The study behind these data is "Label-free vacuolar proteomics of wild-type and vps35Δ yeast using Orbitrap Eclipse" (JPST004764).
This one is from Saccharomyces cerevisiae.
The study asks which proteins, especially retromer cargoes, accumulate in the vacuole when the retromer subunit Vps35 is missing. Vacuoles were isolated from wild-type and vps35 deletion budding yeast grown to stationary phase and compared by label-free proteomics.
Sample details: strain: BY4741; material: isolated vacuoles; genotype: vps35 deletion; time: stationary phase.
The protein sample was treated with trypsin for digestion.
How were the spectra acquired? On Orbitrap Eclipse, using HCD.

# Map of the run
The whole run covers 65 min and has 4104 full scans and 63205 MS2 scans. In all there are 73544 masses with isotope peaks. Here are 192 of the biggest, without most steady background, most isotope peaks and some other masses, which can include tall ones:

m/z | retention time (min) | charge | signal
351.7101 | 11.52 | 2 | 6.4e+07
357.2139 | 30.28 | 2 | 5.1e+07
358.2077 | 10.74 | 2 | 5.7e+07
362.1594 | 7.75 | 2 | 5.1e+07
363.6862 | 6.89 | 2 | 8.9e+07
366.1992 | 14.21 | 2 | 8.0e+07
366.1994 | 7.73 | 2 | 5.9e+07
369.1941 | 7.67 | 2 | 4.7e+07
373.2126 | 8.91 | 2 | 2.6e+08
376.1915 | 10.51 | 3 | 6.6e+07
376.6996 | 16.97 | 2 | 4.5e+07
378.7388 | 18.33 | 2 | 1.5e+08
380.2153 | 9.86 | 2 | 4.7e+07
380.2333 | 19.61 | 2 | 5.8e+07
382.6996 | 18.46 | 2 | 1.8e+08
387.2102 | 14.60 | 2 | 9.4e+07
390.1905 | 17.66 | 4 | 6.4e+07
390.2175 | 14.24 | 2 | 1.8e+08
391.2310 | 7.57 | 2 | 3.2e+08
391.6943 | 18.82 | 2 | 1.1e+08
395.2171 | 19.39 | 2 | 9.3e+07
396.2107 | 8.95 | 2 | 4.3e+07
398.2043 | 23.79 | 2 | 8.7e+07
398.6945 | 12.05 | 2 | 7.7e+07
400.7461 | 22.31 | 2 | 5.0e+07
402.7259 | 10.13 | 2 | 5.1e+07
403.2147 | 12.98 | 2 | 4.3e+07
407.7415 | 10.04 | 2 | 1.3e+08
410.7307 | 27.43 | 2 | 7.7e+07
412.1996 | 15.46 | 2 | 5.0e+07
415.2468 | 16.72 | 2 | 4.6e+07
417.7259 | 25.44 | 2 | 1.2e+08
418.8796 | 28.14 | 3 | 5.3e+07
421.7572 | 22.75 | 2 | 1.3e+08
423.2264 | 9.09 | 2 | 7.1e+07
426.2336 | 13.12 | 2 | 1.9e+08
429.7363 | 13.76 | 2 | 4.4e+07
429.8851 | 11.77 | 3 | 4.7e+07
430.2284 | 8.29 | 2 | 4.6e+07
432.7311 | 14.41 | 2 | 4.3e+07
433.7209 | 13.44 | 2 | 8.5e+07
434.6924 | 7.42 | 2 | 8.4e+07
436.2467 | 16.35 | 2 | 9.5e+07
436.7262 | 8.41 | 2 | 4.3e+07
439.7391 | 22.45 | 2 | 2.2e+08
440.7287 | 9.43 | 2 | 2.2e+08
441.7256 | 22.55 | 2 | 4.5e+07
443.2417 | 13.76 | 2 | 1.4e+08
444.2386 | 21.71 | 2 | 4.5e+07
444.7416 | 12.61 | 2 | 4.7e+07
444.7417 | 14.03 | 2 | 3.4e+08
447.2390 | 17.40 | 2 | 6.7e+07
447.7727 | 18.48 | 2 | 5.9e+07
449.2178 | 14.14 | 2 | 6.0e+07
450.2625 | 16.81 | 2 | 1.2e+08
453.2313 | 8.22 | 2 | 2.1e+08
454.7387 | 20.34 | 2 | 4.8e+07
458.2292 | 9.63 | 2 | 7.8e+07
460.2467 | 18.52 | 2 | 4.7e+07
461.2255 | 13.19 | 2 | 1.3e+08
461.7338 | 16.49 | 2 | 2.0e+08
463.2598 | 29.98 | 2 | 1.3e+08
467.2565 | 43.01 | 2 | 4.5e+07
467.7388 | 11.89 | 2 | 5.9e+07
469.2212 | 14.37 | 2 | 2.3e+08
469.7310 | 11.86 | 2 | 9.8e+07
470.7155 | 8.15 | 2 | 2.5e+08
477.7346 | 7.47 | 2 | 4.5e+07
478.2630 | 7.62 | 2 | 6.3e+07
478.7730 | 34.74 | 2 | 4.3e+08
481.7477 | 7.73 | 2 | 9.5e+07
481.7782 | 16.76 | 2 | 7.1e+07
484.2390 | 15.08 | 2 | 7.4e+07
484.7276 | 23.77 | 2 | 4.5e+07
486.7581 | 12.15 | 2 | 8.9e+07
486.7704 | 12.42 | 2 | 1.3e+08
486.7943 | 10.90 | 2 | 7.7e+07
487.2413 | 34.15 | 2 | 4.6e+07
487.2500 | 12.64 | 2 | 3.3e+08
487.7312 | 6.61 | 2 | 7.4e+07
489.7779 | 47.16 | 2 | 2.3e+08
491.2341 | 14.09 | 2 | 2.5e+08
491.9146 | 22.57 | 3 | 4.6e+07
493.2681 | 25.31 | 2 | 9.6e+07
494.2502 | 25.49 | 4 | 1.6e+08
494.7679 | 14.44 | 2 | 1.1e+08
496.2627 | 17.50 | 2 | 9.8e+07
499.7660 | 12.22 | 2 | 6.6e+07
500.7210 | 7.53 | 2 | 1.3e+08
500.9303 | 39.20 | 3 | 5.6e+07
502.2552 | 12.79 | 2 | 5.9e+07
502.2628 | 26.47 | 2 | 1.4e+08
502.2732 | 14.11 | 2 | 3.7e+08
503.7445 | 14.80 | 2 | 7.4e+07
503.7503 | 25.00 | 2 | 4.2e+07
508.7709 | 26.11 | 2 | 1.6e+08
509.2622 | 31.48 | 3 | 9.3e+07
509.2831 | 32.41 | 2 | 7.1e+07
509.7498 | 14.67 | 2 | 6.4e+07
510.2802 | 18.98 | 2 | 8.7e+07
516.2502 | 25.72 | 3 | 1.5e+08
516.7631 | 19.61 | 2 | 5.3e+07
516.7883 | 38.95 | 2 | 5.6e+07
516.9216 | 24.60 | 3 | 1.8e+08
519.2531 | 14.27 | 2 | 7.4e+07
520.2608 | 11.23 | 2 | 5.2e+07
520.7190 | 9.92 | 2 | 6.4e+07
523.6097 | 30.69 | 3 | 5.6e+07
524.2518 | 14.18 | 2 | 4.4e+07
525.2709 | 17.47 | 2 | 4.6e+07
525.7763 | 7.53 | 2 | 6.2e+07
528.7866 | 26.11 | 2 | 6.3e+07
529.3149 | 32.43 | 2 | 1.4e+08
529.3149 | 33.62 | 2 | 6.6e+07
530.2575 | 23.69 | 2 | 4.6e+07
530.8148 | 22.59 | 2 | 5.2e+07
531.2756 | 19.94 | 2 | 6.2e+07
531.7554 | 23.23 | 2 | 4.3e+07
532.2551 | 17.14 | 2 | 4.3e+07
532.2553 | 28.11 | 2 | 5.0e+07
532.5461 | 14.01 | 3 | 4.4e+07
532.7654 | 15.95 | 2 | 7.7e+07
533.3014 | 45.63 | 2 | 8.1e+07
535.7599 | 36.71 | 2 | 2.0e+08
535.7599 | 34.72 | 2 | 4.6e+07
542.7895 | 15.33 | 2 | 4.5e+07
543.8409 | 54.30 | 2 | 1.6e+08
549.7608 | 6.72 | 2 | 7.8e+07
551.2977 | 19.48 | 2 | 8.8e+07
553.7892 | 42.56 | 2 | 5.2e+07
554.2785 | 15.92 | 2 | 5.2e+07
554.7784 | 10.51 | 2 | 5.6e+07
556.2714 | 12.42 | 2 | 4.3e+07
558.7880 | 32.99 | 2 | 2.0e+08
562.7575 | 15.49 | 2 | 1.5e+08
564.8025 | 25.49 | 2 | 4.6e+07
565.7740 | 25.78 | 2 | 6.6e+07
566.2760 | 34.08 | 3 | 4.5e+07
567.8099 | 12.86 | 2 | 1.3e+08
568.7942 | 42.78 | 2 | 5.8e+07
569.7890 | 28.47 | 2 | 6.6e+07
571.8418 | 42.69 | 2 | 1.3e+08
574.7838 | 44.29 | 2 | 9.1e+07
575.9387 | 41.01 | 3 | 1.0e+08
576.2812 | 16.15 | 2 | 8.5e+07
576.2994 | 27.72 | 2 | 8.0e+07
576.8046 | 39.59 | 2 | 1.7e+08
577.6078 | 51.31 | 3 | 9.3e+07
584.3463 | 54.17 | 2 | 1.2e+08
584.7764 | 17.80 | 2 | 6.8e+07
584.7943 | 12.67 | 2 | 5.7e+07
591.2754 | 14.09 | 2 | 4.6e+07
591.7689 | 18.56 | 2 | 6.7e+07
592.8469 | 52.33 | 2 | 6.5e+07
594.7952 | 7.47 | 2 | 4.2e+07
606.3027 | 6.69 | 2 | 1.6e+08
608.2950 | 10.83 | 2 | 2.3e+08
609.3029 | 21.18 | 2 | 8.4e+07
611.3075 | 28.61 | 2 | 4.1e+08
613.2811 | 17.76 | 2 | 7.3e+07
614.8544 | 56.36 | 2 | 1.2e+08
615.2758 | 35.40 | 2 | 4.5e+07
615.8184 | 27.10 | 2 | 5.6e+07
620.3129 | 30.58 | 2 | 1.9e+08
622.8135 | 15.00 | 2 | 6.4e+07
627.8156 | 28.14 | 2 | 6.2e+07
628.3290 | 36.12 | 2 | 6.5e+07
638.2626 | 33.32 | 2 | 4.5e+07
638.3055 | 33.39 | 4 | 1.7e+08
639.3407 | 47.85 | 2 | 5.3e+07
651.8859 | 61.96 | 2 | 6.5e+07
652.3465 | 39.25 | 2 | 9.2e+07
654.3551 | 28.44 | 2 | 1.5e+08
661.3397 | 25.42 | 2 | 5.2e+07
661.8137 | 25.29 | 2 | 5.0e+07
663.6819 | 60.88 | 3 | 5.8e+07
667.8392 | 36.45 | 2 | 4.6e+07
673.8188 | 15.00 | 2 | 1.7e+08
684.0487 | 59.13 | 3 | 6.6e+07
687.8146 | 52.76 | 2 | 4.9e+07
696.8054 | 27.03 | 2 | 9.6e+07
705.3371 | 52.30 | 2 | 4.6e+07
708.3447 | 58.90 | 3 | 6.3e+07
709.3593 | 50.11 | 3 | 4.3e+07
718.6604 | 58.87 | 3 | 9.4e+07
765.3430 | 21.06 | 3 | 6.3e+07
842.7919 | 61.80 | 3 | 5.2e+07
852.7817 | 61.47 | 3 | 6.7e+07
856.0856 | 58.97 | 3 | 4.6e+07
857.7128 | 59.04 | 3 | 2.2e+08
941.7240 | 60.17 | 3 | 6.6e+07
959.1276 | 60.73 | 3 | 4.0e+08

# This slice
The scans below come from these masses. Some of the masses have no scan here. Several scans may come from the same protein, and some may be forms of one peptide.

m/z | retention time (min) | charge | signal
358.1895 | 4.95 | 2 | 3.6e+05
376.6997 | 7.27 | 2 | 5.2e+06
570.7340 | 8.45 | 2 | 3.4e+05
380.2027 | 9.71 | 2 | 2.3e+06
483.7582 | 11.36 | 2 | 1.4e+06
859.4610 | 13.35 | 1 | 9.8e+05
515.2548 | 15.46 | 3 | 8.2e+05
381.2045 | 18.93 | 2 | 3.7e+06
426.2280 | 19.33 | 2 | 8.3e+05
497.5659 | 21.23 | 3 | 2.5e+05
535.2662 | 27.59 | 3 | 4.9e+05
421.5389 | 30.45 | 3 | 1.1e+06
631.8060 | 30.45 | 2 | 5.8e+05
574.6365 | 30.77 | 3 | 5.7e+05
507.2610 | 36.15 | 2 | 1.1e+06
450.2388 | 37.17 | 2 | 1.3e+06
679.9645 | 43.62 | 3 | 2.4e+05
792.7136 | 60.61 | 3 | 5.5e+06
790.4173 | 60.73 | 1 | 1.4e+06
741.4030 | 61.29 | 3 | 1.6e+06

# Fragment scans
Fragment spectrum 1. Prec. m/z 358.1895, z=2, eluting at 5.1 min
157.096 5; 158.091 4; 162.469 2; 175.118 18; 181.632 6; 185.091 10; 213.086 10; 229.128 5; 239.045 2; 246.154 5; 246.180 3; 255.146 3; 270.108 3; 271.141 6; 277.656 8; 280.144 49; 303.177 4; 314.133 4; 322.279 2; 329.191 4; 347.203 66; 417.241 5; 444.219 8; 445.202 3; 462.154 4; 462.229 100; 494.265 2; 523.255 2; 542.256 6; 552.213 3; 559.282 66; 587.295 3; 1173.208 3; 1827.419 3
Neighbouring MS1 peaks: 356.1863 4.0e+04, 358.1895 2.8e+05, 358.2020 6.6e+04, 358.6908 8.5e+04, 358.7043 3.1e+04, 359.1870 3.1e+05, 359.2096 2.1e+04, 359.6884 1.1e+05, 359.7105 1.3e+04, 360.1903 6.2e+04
Proposed peptide: GVPDTAR (very strong, 99%)
Source protein: Aconitate hydratase, mitochondrial (ACO1, P19414)
Peaks accounted for:
mz,ion
157.096,b2
158.091,y1-NH3
175.118,y1
185.091,internal PD-CO
213.086,internal PD
229.128,y2-NH3
246.154,y2
271.141,y5-H2O^2
280.144,y5^2
314.133,internal PDT
329.191,y3-H2O
347.203,y3
444.219,y4-H2O
445.202,y4-NH3
462.229,y4
523.255,b6-H2O
542.256,y5-NH3
559.282,y5

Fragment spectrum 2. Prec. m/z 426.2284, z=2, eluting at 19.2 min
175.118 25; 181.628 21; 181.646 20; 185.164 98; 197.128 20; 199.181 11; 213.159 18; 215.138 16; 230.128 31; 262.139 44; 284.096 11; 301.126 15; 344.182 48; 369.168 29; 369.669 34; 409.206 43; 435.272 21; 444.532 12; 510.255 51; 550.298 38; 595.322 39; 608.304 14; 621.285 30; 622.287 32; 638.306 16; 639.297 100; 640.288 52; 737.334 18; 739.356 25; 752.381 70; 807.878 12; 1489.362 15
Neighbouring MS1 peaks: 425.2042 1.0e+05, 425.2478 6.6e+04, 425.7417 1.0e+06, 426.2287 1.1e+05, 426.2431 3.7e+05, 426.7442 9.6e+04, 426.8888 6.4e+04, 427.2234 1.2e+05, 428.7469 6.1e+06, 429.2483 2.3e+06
Proposed peptide: VLETFDK (very strong, 99%)
Source protein: Transcription initiation factor IIA subunit 2 (TOA2, P32774)
Peaks accounted for:
mz,ion
185.164,a2
213.159,b2
262.139,y2
344.182,internal LET
409.206,y3
510.255,y4
621.285,y5-H2O
639.297,y5
752.381,y6

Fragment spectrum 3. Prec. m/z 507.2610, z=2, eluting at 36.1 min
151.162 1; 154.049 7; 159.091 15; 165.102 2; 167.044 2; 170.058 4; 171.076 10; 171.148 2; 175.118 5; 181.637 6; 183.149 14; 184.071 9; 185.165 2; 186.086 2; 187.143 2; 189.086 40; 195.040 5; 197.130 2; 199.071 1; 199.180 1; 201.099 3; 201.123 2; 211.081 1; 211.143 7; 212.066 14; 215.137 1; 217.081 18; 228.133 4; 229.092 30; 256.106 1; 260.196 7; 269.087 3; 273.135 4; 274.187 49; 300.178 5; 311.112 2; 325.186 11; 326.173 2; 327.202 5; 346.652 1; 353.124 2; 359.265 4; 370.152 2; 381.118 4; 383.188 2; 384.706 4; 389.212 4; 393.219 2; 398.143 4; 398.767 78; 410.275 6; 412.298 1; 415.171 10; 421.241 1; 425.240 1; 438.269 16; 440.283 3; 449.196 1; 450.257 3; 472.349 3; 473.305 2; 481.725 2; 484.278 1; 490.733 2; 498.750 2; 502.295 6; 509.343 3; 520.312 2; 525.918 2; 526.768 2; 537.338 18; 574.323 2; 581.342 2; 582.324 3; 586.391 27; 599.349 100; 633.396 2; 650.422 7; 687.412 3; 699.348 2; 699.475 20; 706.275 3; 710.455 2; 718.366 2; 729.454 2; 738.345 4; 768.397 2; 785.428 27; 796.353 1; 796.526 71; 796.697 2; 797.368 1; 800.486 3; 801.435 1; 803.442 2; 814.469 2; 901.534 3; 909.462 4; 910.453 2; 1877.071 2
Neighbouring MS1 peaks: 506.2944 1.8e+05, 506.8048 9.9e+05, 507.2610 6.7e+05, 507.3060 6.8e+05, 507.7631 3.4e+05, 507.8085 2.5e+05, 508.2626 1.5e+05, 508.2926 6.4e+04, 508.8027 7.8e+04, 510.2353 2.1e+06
Proposed peptide: NNWPLDVR (very strong, 99%)
Source protein: Aconitate hydratase, mitochondrial (ACO1, P19414)
Peaks accounted for:
mz,ion
159.091,immonium W
175.118,y1
201.099,a2
211.081,b2-H2O
212.066,b2-NH3
229.092,b2
274.187,y2
300.178,y5^2
384.706,y6-NH3^2
389.212,y3
393.219,y6^2
398.143,b3-NH3
415.171,b3
425.240,internal PLDV
498.750,parent-NH3^2
502.295,y4
581.342,y5-H2O
582.324,y5-NH3
599.349,y5
768.397,y6-NH3
785.428,y6

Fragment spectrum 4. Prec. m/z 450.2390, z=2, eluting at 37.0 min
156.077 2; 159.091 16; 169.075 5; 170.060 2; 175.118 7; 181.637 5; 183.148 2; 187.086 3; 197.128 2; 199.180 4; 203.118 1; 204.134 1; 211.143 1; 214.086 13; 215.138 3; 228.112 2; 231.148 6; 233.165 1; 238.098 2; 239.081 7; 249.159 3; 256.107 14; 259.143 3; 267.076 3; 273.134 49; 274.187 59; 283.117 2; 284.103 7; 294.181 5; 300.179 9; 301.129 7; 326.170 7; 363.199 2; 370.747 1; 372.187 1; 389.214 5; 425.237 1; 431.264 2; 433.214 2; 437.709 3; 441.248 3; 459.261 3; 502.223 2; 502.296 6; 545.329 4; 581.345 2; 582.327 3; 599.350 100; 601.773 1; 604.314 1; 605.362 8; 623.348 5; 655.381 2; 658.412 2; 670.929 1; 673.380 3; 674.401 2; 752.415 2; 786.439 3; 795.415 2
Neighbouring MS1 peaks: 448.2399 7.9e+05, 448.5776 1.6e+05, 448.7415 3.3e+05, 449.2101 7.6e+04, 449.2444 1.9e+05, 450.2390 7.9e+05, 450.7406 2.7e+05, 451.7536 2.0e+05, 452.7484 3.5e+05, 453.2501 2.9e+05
Relative to scan 3, the neutral mass is about 114.04 Da lighter. Recurring here: that scan's y1, y2, y3, y4, y5 and y5^2. Shifted by that mass: that scan's b3 to 301.129 (b2 here).
Proposed peptide: NWPLDVR (very strong, 99%)
Source protein: Aconitate hydratase, mitochondrial (ACO1, P19414)
Peaks accounted for:
mz,ion
159.091,immonium W
175.118,y1
183.148,internal PL-CO
211.143,internal PL
273.134,a2
274.187,y2
283.117,b2-H2O
284.103,b2-NH3
300.179,y5^2
301.129,b2
326.170,internal PLD
372.187,y3-NH3
389.214,y3
425.237,internal PLDV
502.296,y4
581.345,y5-H2O
582.327,y5-NH3
599.350,y5

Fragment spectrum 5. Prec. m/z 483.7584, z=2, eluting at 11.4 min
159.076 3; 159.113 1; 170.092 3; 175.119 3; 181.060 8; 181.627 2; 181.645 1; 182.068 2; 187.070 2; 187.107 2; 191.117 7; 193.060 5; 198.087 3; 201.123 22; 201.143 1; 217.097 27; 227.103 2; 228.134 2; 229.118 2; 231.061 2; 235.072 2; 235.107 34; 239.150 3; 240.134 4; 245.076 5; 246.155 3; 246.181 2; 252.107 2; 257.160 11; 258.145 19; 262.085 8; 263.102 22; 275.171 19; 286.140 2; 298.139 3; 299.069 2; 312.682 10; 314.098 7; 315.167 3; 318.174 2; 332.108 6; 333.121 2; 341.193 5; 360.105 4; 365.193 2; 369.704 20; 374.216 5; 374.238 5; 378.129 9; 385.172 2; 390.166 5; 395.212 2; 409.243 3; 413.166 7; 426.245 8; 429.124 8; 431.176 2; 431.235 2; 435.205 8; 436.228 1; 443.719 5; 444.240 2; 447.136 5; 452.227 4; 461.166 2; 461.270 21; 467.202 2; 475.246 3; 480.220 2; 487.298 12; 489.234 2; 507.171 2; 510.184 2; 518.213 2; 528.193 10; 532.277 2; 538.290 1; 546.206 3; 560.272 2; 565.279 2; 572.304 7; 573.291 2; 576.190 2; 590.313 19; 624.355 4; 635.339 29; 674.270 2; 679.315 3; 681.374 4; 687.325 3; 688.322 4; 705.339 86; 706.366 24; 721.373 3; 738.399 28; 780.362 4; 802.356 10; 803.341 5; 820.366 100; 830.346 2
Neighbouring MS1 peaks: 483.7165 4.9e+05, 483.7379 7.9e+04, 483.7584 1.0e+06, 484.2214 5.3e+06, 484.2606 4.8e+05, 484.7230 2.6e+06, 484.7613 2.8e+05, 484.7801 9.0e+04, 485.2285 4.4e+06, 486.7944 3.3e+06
Proposed peptide: DLGGHIQAR (very strong, 99%)
Source protein: Small COPII coat GTPase SAR1 (SAR1, P20606)
Peaks accounted for:
mz,ion
175.119,y1
201.123,a2
229.118,b2
246.155,y2
258.145,a3
286.140,b3
312.682,y5^2
341.193,y6^2
369.704,y7^2
374.216,y3
426.245,y8^2
452.227,a5
475.246,parent-NH3^2
480.220,b5
487.298,y4
624.355,y5
681.374,y6
738.399,y7

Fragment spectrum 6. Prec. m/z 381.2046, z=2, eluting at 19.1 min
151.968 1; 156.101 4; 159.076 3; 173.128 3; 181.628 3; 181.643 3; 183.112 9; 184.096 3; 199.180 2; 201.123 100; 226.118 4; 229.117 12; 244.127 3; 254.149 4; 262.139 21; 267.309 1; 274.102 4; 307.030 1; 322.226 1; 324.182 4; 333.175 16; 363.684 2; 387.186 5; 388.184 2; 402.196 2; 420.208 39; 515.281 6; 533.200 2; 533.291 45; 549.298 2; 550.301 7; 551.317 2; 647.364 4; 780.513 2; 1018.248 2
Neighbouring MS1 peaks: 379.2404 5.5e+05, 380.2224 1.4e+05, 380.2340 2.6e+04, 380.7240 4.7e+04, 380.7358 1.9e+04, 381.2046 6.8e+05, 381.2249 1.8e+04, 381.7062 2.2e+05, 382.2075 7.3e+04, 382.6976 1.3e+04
Proposed peptide: DLLSADK (very strong, 98%)
Source protein: Aconitate hydratase, mitochondrial (ACO1, P19414)
Peaks accounted for:
mz,ion
159.076,internal SA
201.123,a2
229.117,b2
244.127,y2-H2O
262.139,y2
274.102,internal SAD
333.175,y3
387.186,internal LSAD
402.196,y4-H2O
420.208,y4
515.281,y5-H2O
533.291,y5

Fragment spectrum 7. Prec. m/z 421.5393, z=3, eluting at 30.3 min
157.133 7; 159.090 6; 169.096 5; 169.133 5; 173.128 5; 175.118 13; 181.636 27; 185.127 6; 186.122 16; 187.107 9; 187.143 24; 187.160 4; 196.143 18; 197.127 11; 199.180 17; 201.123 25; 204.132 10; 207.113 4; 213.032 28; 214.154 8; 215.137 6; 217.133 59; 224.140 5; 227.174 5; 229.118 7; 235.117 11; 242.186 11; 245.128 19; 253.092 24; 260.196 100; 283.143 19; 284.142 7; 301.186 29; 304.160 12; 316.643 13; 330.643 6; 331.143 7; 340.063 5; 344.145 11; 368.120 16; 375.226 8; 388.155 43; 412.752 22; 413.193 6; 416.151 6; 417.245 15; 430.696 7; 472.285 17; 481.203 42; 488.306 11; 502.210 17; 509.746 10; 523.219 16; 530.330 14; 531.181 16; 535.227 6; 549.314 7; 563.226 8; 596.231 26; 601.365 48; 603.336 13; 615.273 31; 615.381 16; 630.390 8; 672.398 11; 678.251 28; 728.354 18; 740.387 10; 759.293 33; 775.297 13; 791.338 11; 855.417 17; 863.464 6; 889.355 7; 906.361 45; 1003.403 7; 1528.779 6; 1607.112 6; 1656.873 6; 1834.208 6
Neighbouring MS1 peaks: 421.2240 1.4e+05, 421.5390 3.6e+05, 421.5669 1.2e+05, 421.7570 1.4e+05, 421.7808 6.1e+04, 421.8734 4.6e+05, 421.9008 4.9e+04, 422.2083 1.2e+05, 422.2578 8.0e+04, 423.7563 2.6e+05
Proposed peptide: PFYDHDIDIK (very strong, 99%)
Source protein: NADP-dependent alcohol dehydrogenase 6 (ADH6, Q04894)
Peaks accounted for:
mz,ion
217.133,a2
242.186,y2-H2O
245.128,b2
260.196,y2
330.643,b5^2
344.145,internal DID
368.120,internal DHD
375.226,y3
388.155,b6^2
481.203,internal DHDI
488.306,y4
502.210,b8^2
509.746,y8^2
523.219,b4
531.181,internal YDHD
563.226,internal FYDH
603.336,y5
740.387,y6
775.297,b6
855.417,y7
1003.403,b8

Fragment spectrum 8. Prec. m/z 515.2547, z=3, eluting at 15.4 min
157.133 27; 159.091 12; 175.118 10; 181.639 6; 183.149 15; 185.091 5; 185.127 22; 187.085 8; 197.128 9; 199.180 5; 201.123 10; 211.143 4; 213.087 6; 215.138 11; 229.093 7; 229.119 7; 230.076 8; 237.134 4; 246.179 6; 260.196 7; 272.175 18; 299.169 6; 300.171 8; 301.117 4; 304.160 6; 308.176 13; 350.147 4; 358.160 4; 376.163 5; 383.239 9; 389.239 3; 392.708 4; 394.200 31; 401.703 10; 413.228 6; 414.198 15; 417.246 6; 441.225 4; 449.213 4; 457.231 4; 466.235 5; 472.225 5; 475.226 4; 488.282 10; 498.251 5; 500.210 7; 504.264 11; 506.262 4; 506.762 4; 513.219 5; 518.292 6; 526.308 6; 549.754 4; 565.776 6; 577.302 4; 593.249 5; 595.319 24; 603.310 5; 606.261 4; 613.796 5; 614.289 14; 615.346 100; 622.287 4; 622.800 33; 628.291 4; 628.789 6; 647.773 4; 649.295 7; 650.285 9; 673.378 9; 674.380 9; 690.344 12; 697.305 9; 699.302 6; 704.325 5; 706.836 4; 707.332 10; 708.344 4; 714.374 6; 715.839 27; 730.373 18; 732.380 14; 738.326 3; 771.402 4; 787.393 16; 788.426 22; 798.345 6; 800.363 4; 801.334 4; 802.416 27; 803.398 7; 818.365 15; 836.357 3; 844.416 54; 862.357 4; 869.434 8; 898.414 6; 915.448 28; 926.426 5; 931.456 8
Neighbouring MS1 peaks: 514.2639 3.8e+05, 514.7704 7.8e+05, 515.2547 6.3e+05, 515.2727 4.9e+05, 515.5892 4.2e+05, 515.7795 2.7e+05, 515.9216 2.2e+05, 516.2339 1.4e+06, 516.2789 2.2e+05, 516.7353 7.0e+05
Proposed peptide: LWNNFHHPDHVK (very strong, 99%)
Source protein: NADPH-dependent aldose reductase GRE3 (GRE3, P38715)
Peaks accounted for:
mz,ion
159.091,immonium W
246.179,y2
272.175,a2
300.171,b2
350.147,internal HPD
376.163,internal NNF
383.239,y3
449.213,internal PDHV
475.226,b7^2
513.219,internal NNFH
565.776,y9^2
577.302,y5-H2O
595.319,y5
613.796,y10-H2O^2
614.289,y10-NH3^2
622.800,y10^2
706.836,y11-H2O^2
707.332,y11-NH3^2
714.374,y6-H2O
715.839,y11^2
732.380,y6
869.434,y7

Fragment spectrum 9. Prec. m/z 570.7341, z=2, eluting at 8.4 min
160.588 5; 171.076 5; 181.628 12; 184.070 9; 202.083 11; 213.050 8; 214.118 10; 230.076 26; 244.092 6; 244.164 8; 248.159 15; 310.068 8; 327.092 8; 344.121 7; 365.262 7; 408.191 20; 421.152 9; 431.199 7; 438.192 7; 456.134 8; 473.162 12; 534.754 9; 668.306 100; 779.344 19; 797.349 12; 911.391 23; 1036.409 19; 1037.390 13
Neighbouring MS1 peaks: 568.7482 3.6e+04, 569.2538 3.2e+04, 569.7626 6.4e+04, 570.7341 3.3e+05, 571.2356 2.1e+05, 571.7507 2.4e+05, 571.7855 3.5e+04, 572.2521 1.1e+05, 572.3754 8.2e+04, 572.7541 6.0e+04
Proposed peptide: NDNEPYC(+57.02)TK (very strong, 99%)
Source protein: NADP-dependent alcohol dehydrogenase 6 (ADH6, Q04894)
Peaks accounted for:
mz,ion
202.083,a2
213.050,b2-NH3
230.076,b2
244.092,internal NE
248.159,y2
327.092,b3-NH3
344.121,b3
408.191,y3
421.152,internal PYC(+57.02)
456.134,b4-NH3
473.162,b4
668.306,y5
779.344,y6-H2O
797.349,y6
911.391,y7

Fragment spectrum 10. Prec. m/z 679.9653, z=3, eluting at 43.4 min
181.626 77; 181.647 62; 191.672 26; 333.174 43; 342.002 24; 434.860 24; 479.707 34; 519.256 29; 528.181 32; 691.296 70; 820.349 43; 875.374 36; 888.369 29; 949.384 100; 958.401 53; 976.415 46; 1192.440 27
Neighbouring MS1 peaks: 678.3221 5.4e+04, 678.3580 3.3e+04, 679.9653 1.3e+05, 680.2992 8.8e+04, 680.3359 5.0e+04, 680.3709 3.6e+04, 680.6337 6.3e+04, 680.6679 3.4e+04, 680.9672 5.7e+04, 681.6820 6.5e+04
Proposed peptide: M(+15.99)GADHYIATLEEGDWGEK (strong, 90%)
Source protein: NADP-dependent alcohol dehydrogenase 6 (ADH6, Q04894)
Peaks accounted for:
mz,ion
333.174,y3
479.707,b9-H2O^2
519.256,y4
528.181,b5
691.296,y6
820.349,y7
875.374,b8
949.384,y8
958.401,b9-H2O
976.415,b9

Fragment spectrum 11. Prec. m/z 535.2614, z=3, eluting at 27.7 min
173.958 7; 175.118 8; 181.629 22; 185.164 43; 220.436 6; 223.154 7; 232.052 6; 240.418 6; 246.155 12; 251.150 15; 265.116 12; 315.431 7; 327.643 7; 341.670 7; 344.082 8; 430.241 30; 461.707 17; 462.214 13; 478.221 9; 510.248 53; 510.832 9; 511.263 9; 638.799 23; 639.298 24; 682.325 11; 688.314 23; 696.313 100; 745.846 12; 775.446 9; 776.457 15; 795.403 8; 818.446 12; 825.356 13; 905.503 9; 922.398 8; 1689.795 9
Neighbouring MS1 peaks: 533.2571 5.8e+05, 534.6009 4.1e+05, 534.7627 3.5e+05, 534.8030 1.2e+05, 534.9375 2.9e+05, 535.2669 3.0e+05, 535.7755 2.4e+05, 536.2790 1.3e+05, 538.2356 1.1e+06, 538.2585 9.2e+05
Proposed peptide: LVDAADPERFDEAR (strong, 90%)
Source protein: Small COPII coat GTPase SAR1 (SAR1, P20606)
Peaks accounted for:
mz,ion
175.118,y1
185.164,a2
246.155,y2
510.248,y8^2
638.799,y11^2
639.298,y11^2 iso1
696.313,y12^2
745.846,y13^2

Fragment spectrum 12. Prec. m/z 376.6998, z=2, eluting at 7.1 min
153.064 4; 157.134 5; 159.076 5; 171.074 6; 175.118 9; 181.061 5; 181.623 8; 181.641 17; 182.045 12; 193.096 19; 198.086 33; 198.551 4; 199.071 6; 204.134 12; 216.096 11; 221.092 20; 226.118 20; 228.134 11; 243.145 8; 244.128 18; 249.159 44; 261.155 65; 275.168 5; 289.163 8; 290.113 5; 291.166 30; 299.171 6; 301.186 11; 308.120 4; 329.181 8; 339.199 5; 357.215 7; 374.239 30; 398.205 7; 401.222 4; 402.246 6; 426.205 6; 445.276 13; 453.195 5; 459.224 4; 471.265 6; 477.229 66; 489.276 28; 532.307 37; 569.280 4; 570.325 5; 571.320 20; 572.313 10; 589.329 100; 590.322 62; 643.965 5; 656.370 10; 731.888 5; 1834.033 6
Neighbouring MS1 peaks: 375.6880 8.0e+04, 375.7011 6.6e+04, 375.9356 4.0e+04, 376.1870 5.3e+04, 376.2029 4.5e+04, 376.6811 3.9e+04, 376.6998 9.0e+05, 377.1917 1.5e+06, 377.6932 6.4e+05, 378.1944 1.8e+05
Proposed peptide: YGSALNK (very strong, 99%)
Source protein: Aconitate hydratase, mitochondrial (ACO1, P19414)
Peaks accounted for:
mz,ion
159.076,internal SA
193.096,a2
198.086,internal GSA-H2O
216.096,internal GSA
221.092,b2
228.134,internal LN
243.145,y2-H2O
244.128,y2-NH3
261.155,y2
290.113,b3-H2O
299.171,internal ALN
308.120,b3
329.181,internal GSAL
357.215,y3-NH3
374.239,y3
445.276,y4
532.307,y5
571.320,y6-H2O
589.329,y6

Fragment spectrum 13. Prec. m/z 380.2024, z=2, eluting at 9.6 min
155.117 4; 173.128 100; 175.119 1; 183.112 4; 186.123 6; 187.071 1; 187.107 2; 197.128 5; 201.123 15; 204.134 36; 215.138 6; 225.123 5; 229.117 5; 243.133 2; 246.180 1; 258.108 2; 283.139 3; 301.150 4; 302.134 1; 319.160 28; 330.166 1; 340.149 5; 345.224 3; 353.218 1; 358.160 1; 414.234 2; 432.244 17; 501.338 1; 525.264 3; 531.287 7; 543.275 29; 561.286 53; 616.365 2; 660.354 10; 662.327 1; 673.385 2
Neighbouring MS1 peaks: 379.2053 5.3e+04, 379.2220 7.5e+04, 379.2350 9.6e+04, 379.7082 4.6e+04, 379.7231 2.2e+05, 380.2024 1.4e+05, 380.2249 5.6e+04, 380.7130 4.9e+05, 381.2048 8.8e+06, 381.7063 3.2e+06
Proposed peptide: EVGEGIR (moderate, 80%); or another sequence or form (very weak, 20%)
Source protein: NADPH-dependent aldose reductase GRE3 (GRE3, P38715), if the peptide is right
Peaks accounted for:
mz,ion
175.119,y1
201.123,a2
229.117,b2
345.224,y3
531.287,y5

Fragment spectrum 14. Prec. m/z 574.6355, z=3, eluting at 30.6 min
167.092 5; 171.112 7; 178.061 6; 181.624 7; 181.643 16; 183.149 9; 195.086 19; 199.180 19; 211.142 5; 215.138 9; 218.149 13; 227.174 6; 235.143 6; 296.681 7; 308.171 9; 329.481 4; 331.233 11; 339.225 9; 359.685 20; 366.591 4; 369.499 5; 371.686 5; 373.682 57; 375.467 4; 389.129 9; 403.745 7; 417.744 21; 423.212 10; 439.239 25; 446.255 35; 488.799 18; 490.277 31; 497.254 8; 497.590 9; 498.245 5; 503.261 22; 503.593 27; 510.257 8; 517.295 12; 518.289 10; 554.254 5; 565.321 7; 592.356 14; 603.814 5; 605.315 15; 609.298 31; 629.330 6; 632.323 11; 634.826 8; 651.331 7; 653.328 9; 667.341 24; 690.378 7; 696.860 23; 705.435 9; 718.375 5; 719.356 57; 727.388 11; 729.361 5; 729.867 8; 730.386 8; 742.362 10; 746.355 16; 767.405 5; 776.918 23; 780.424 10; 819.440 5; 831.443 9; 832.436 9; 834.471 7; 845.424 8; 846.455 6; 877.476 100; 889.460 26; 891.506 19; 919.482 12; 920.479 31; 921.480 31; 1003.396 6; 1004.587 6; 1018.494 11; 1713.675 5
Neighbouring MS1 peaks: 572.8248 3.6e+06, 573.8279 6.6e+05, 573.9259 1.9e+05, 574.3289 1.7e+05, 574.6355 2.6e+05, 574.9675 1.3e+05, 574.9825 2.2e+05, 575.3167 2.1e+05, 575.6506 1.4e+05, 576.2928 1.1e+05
Proposed peptide: GHITEAHVPIIDTYR (very strong, 99%)
Source protein: NADPH-dependent aldose reductase GRE3 (GRE3, P38715)
Peaks accounted for:
mz,ion
167.092,a2
195.086,b2
308.171,b3
373.682,b7^2
423.212,b8^2
439.239,y7^2
554.254,y4
609.298,b6
667.341,y5
746.355,b7
780.424,y6
845.424,b8
877.476,y7

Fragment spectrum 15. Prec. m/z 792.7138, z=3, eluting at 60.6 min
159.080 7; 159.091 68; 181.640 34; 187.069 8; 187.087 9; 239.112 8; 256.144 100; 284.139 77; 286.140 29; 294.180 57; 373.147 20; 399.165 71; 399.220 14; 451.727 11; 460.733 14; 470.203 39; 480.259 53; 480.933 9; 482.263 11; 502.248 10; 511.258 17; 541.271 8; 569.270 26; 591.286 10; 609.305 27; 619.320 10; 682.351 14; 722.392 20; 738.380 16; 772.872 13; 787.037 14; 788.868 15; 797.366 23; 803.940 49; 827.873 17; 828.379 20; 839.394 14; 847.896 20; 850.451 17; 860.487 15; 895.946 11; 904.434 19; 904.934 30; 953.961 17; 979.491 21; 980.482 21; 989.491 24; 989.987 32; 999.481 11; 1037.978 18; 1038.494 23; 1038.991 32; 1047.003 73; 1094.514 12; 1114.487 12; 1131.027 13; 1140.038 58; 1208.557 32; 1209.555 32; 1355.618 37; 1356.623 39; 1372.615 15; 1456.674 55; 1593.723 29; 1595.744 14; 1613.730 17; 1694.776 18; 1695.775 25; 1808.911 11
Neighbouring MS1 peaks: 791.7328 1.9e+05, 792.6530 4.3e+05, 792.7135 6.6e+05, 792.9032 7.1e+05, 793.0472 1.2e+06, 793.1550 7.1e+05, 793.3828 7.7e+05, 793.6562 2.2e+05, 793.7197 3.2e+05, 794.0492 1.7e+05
Proposed peptide: PWDAVLTHTFNDEQIEWFK (very strong, 99%)
Source protein: Aconitate hydratase, mitochondrial (ACO1, P19414)
Peaks accounted for:
mz,ion
159.091,immonium W
187.069,internal DA
239.112,internal TH
256.144,a2
284.139,b2
286.140,internal DAV
294.180,y2
373.147,internal WDA
399.165,b3
399.220,internal DAVL
451.727,b8-H2O^2
460.733,b8^2
470.203,b4
480.259,y3
502.248,b9-H2O^2
511.258,b9^2
569.270,b5
591.286,y4-H2O
609.305,y4
682.351,b6
722.392,y5
787.037,parent-NH3^3
797.366,y12^2
827.873,b14^2
828.379,b14^2 iso1
847.896,y13^2
850.451,y6
904.434,y14^2
904.934,y14^2 iso1
953.961,y15^2
979.491,y7
980.482,y16-H2O^2
989.491,y16^2
989.987,y16^2 iso1
1038.494,y17-NH3^2
1038.991,y17-NH3^2 iso1
1047.003,y17^2
1094.514,y8
1131.027,y18-H2O^2
1140.038,y18^2
1208.557,y9
1209.555,y9 iso1
1355.618,y10
1356.623,y10 iso1
1456.674,y11
1593.723,y12
1694.776,y13
1695.775,y13 iso1

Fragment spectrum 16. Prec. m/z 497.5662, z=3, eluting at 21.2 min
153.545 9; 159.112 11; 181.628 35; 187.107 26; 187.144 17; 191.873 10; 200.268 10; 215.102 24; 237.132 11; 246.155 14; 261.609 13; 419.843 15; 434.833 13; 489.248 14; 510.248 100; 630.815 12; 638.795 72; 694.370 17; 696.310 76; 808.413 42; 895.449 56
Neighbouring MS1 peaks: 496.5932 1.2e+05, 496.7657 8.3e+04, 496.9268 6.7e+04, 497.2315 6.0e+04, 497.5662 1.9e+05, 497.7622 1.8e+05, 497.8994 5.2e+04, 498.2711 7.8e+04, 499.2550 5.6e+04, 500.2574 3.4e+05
Compared with scan 11, the neutral mass is about 113.09 Da lighter. Shared peaks include that scan's y2, y8^2, y11^2 and y12^2.
Proposed peptide: VDAADPERFDEAR (strong, 90%)
Source protein: Small COPII coat GTPase SAR1 (SAR1, P20606)
Peaks accounted for:
mz,ion
187.107,a2
215.102,b2
246.155,y2
510.248,y8^2
638.795,y11^2
696.310,y12^2

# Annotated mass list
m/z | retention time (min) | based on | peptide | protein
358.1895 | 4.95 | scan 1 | GVPDTAR | ACO1
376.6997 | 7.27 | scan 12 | YGSALNK | ACO1
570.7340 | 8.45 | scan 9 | NDNEPYC(+57.02)TK | ADH6
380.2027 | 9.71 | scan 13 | EVGEGIR (uncertain) | GRE3, if the peptide is right
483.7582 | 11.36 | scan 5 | DLGGHIQAR | SAR1
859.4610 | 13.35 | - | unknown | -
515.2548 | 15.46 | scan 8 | LWNNFHHPDHVK | GRE3
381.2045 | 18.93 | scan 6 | DLLSADK | ACO1
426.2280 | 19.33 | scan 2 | VLETFDK | TOA2
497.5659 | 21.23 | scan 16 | VDAADPERFDEAR | SAR1
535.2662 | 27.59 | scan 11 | LVDAADPERFDEAR | SAR1
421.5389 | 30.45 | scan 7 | PFYDHDIDIK | ADH6
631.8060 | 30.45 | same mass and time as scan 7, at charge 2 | PFYDHDIDIK | ADH6
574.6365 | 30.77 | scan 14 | GHITEAHVPIIDTYR | GRE3
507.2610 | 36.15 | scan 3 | NNWPLDVR | ACO1
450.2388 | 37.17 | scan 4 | NWPLDVR | ACO1
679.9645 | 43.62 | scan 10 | M(+15.99)GADHYIATLEEGDWGEK | ADH6
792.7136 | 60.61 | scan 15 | PWDAVLTHTFNDEQIEWFK | ACO1
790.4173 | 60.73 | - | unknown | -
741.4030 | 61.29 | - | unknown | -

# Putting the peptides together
- Scans 1, 3, 4, 6, 12 and 15: 6 peptides of Aconitate hydratase, mitochondrial (ACO1, P19414). These scans cover residues 321-327, 368-375, 639-645 and 746-771 of its 778 residues.
- Scans 5, 11 and 16: 3 peptides of Small COPII coat GTPase SAR1 (SAR1, P20606). These scans cover residues 73-81 and 97-110 of its 190 residues.
- Scans 7, 9 and 10: 3 peptides of NADP-dependent alcohol dehydrogenase 6 (ADH6, Q04894). These scans cover residues 30-39, 108-116 and 222-239 of its 360 residues.
- Scans 8 and 14: 2 peptides of NADPH-dependent aldose reductase GRE3 (GRE3, P38715). These scans cover residues 79-90 and 139-153 of its 327 residues. Scan 13 may belong here too.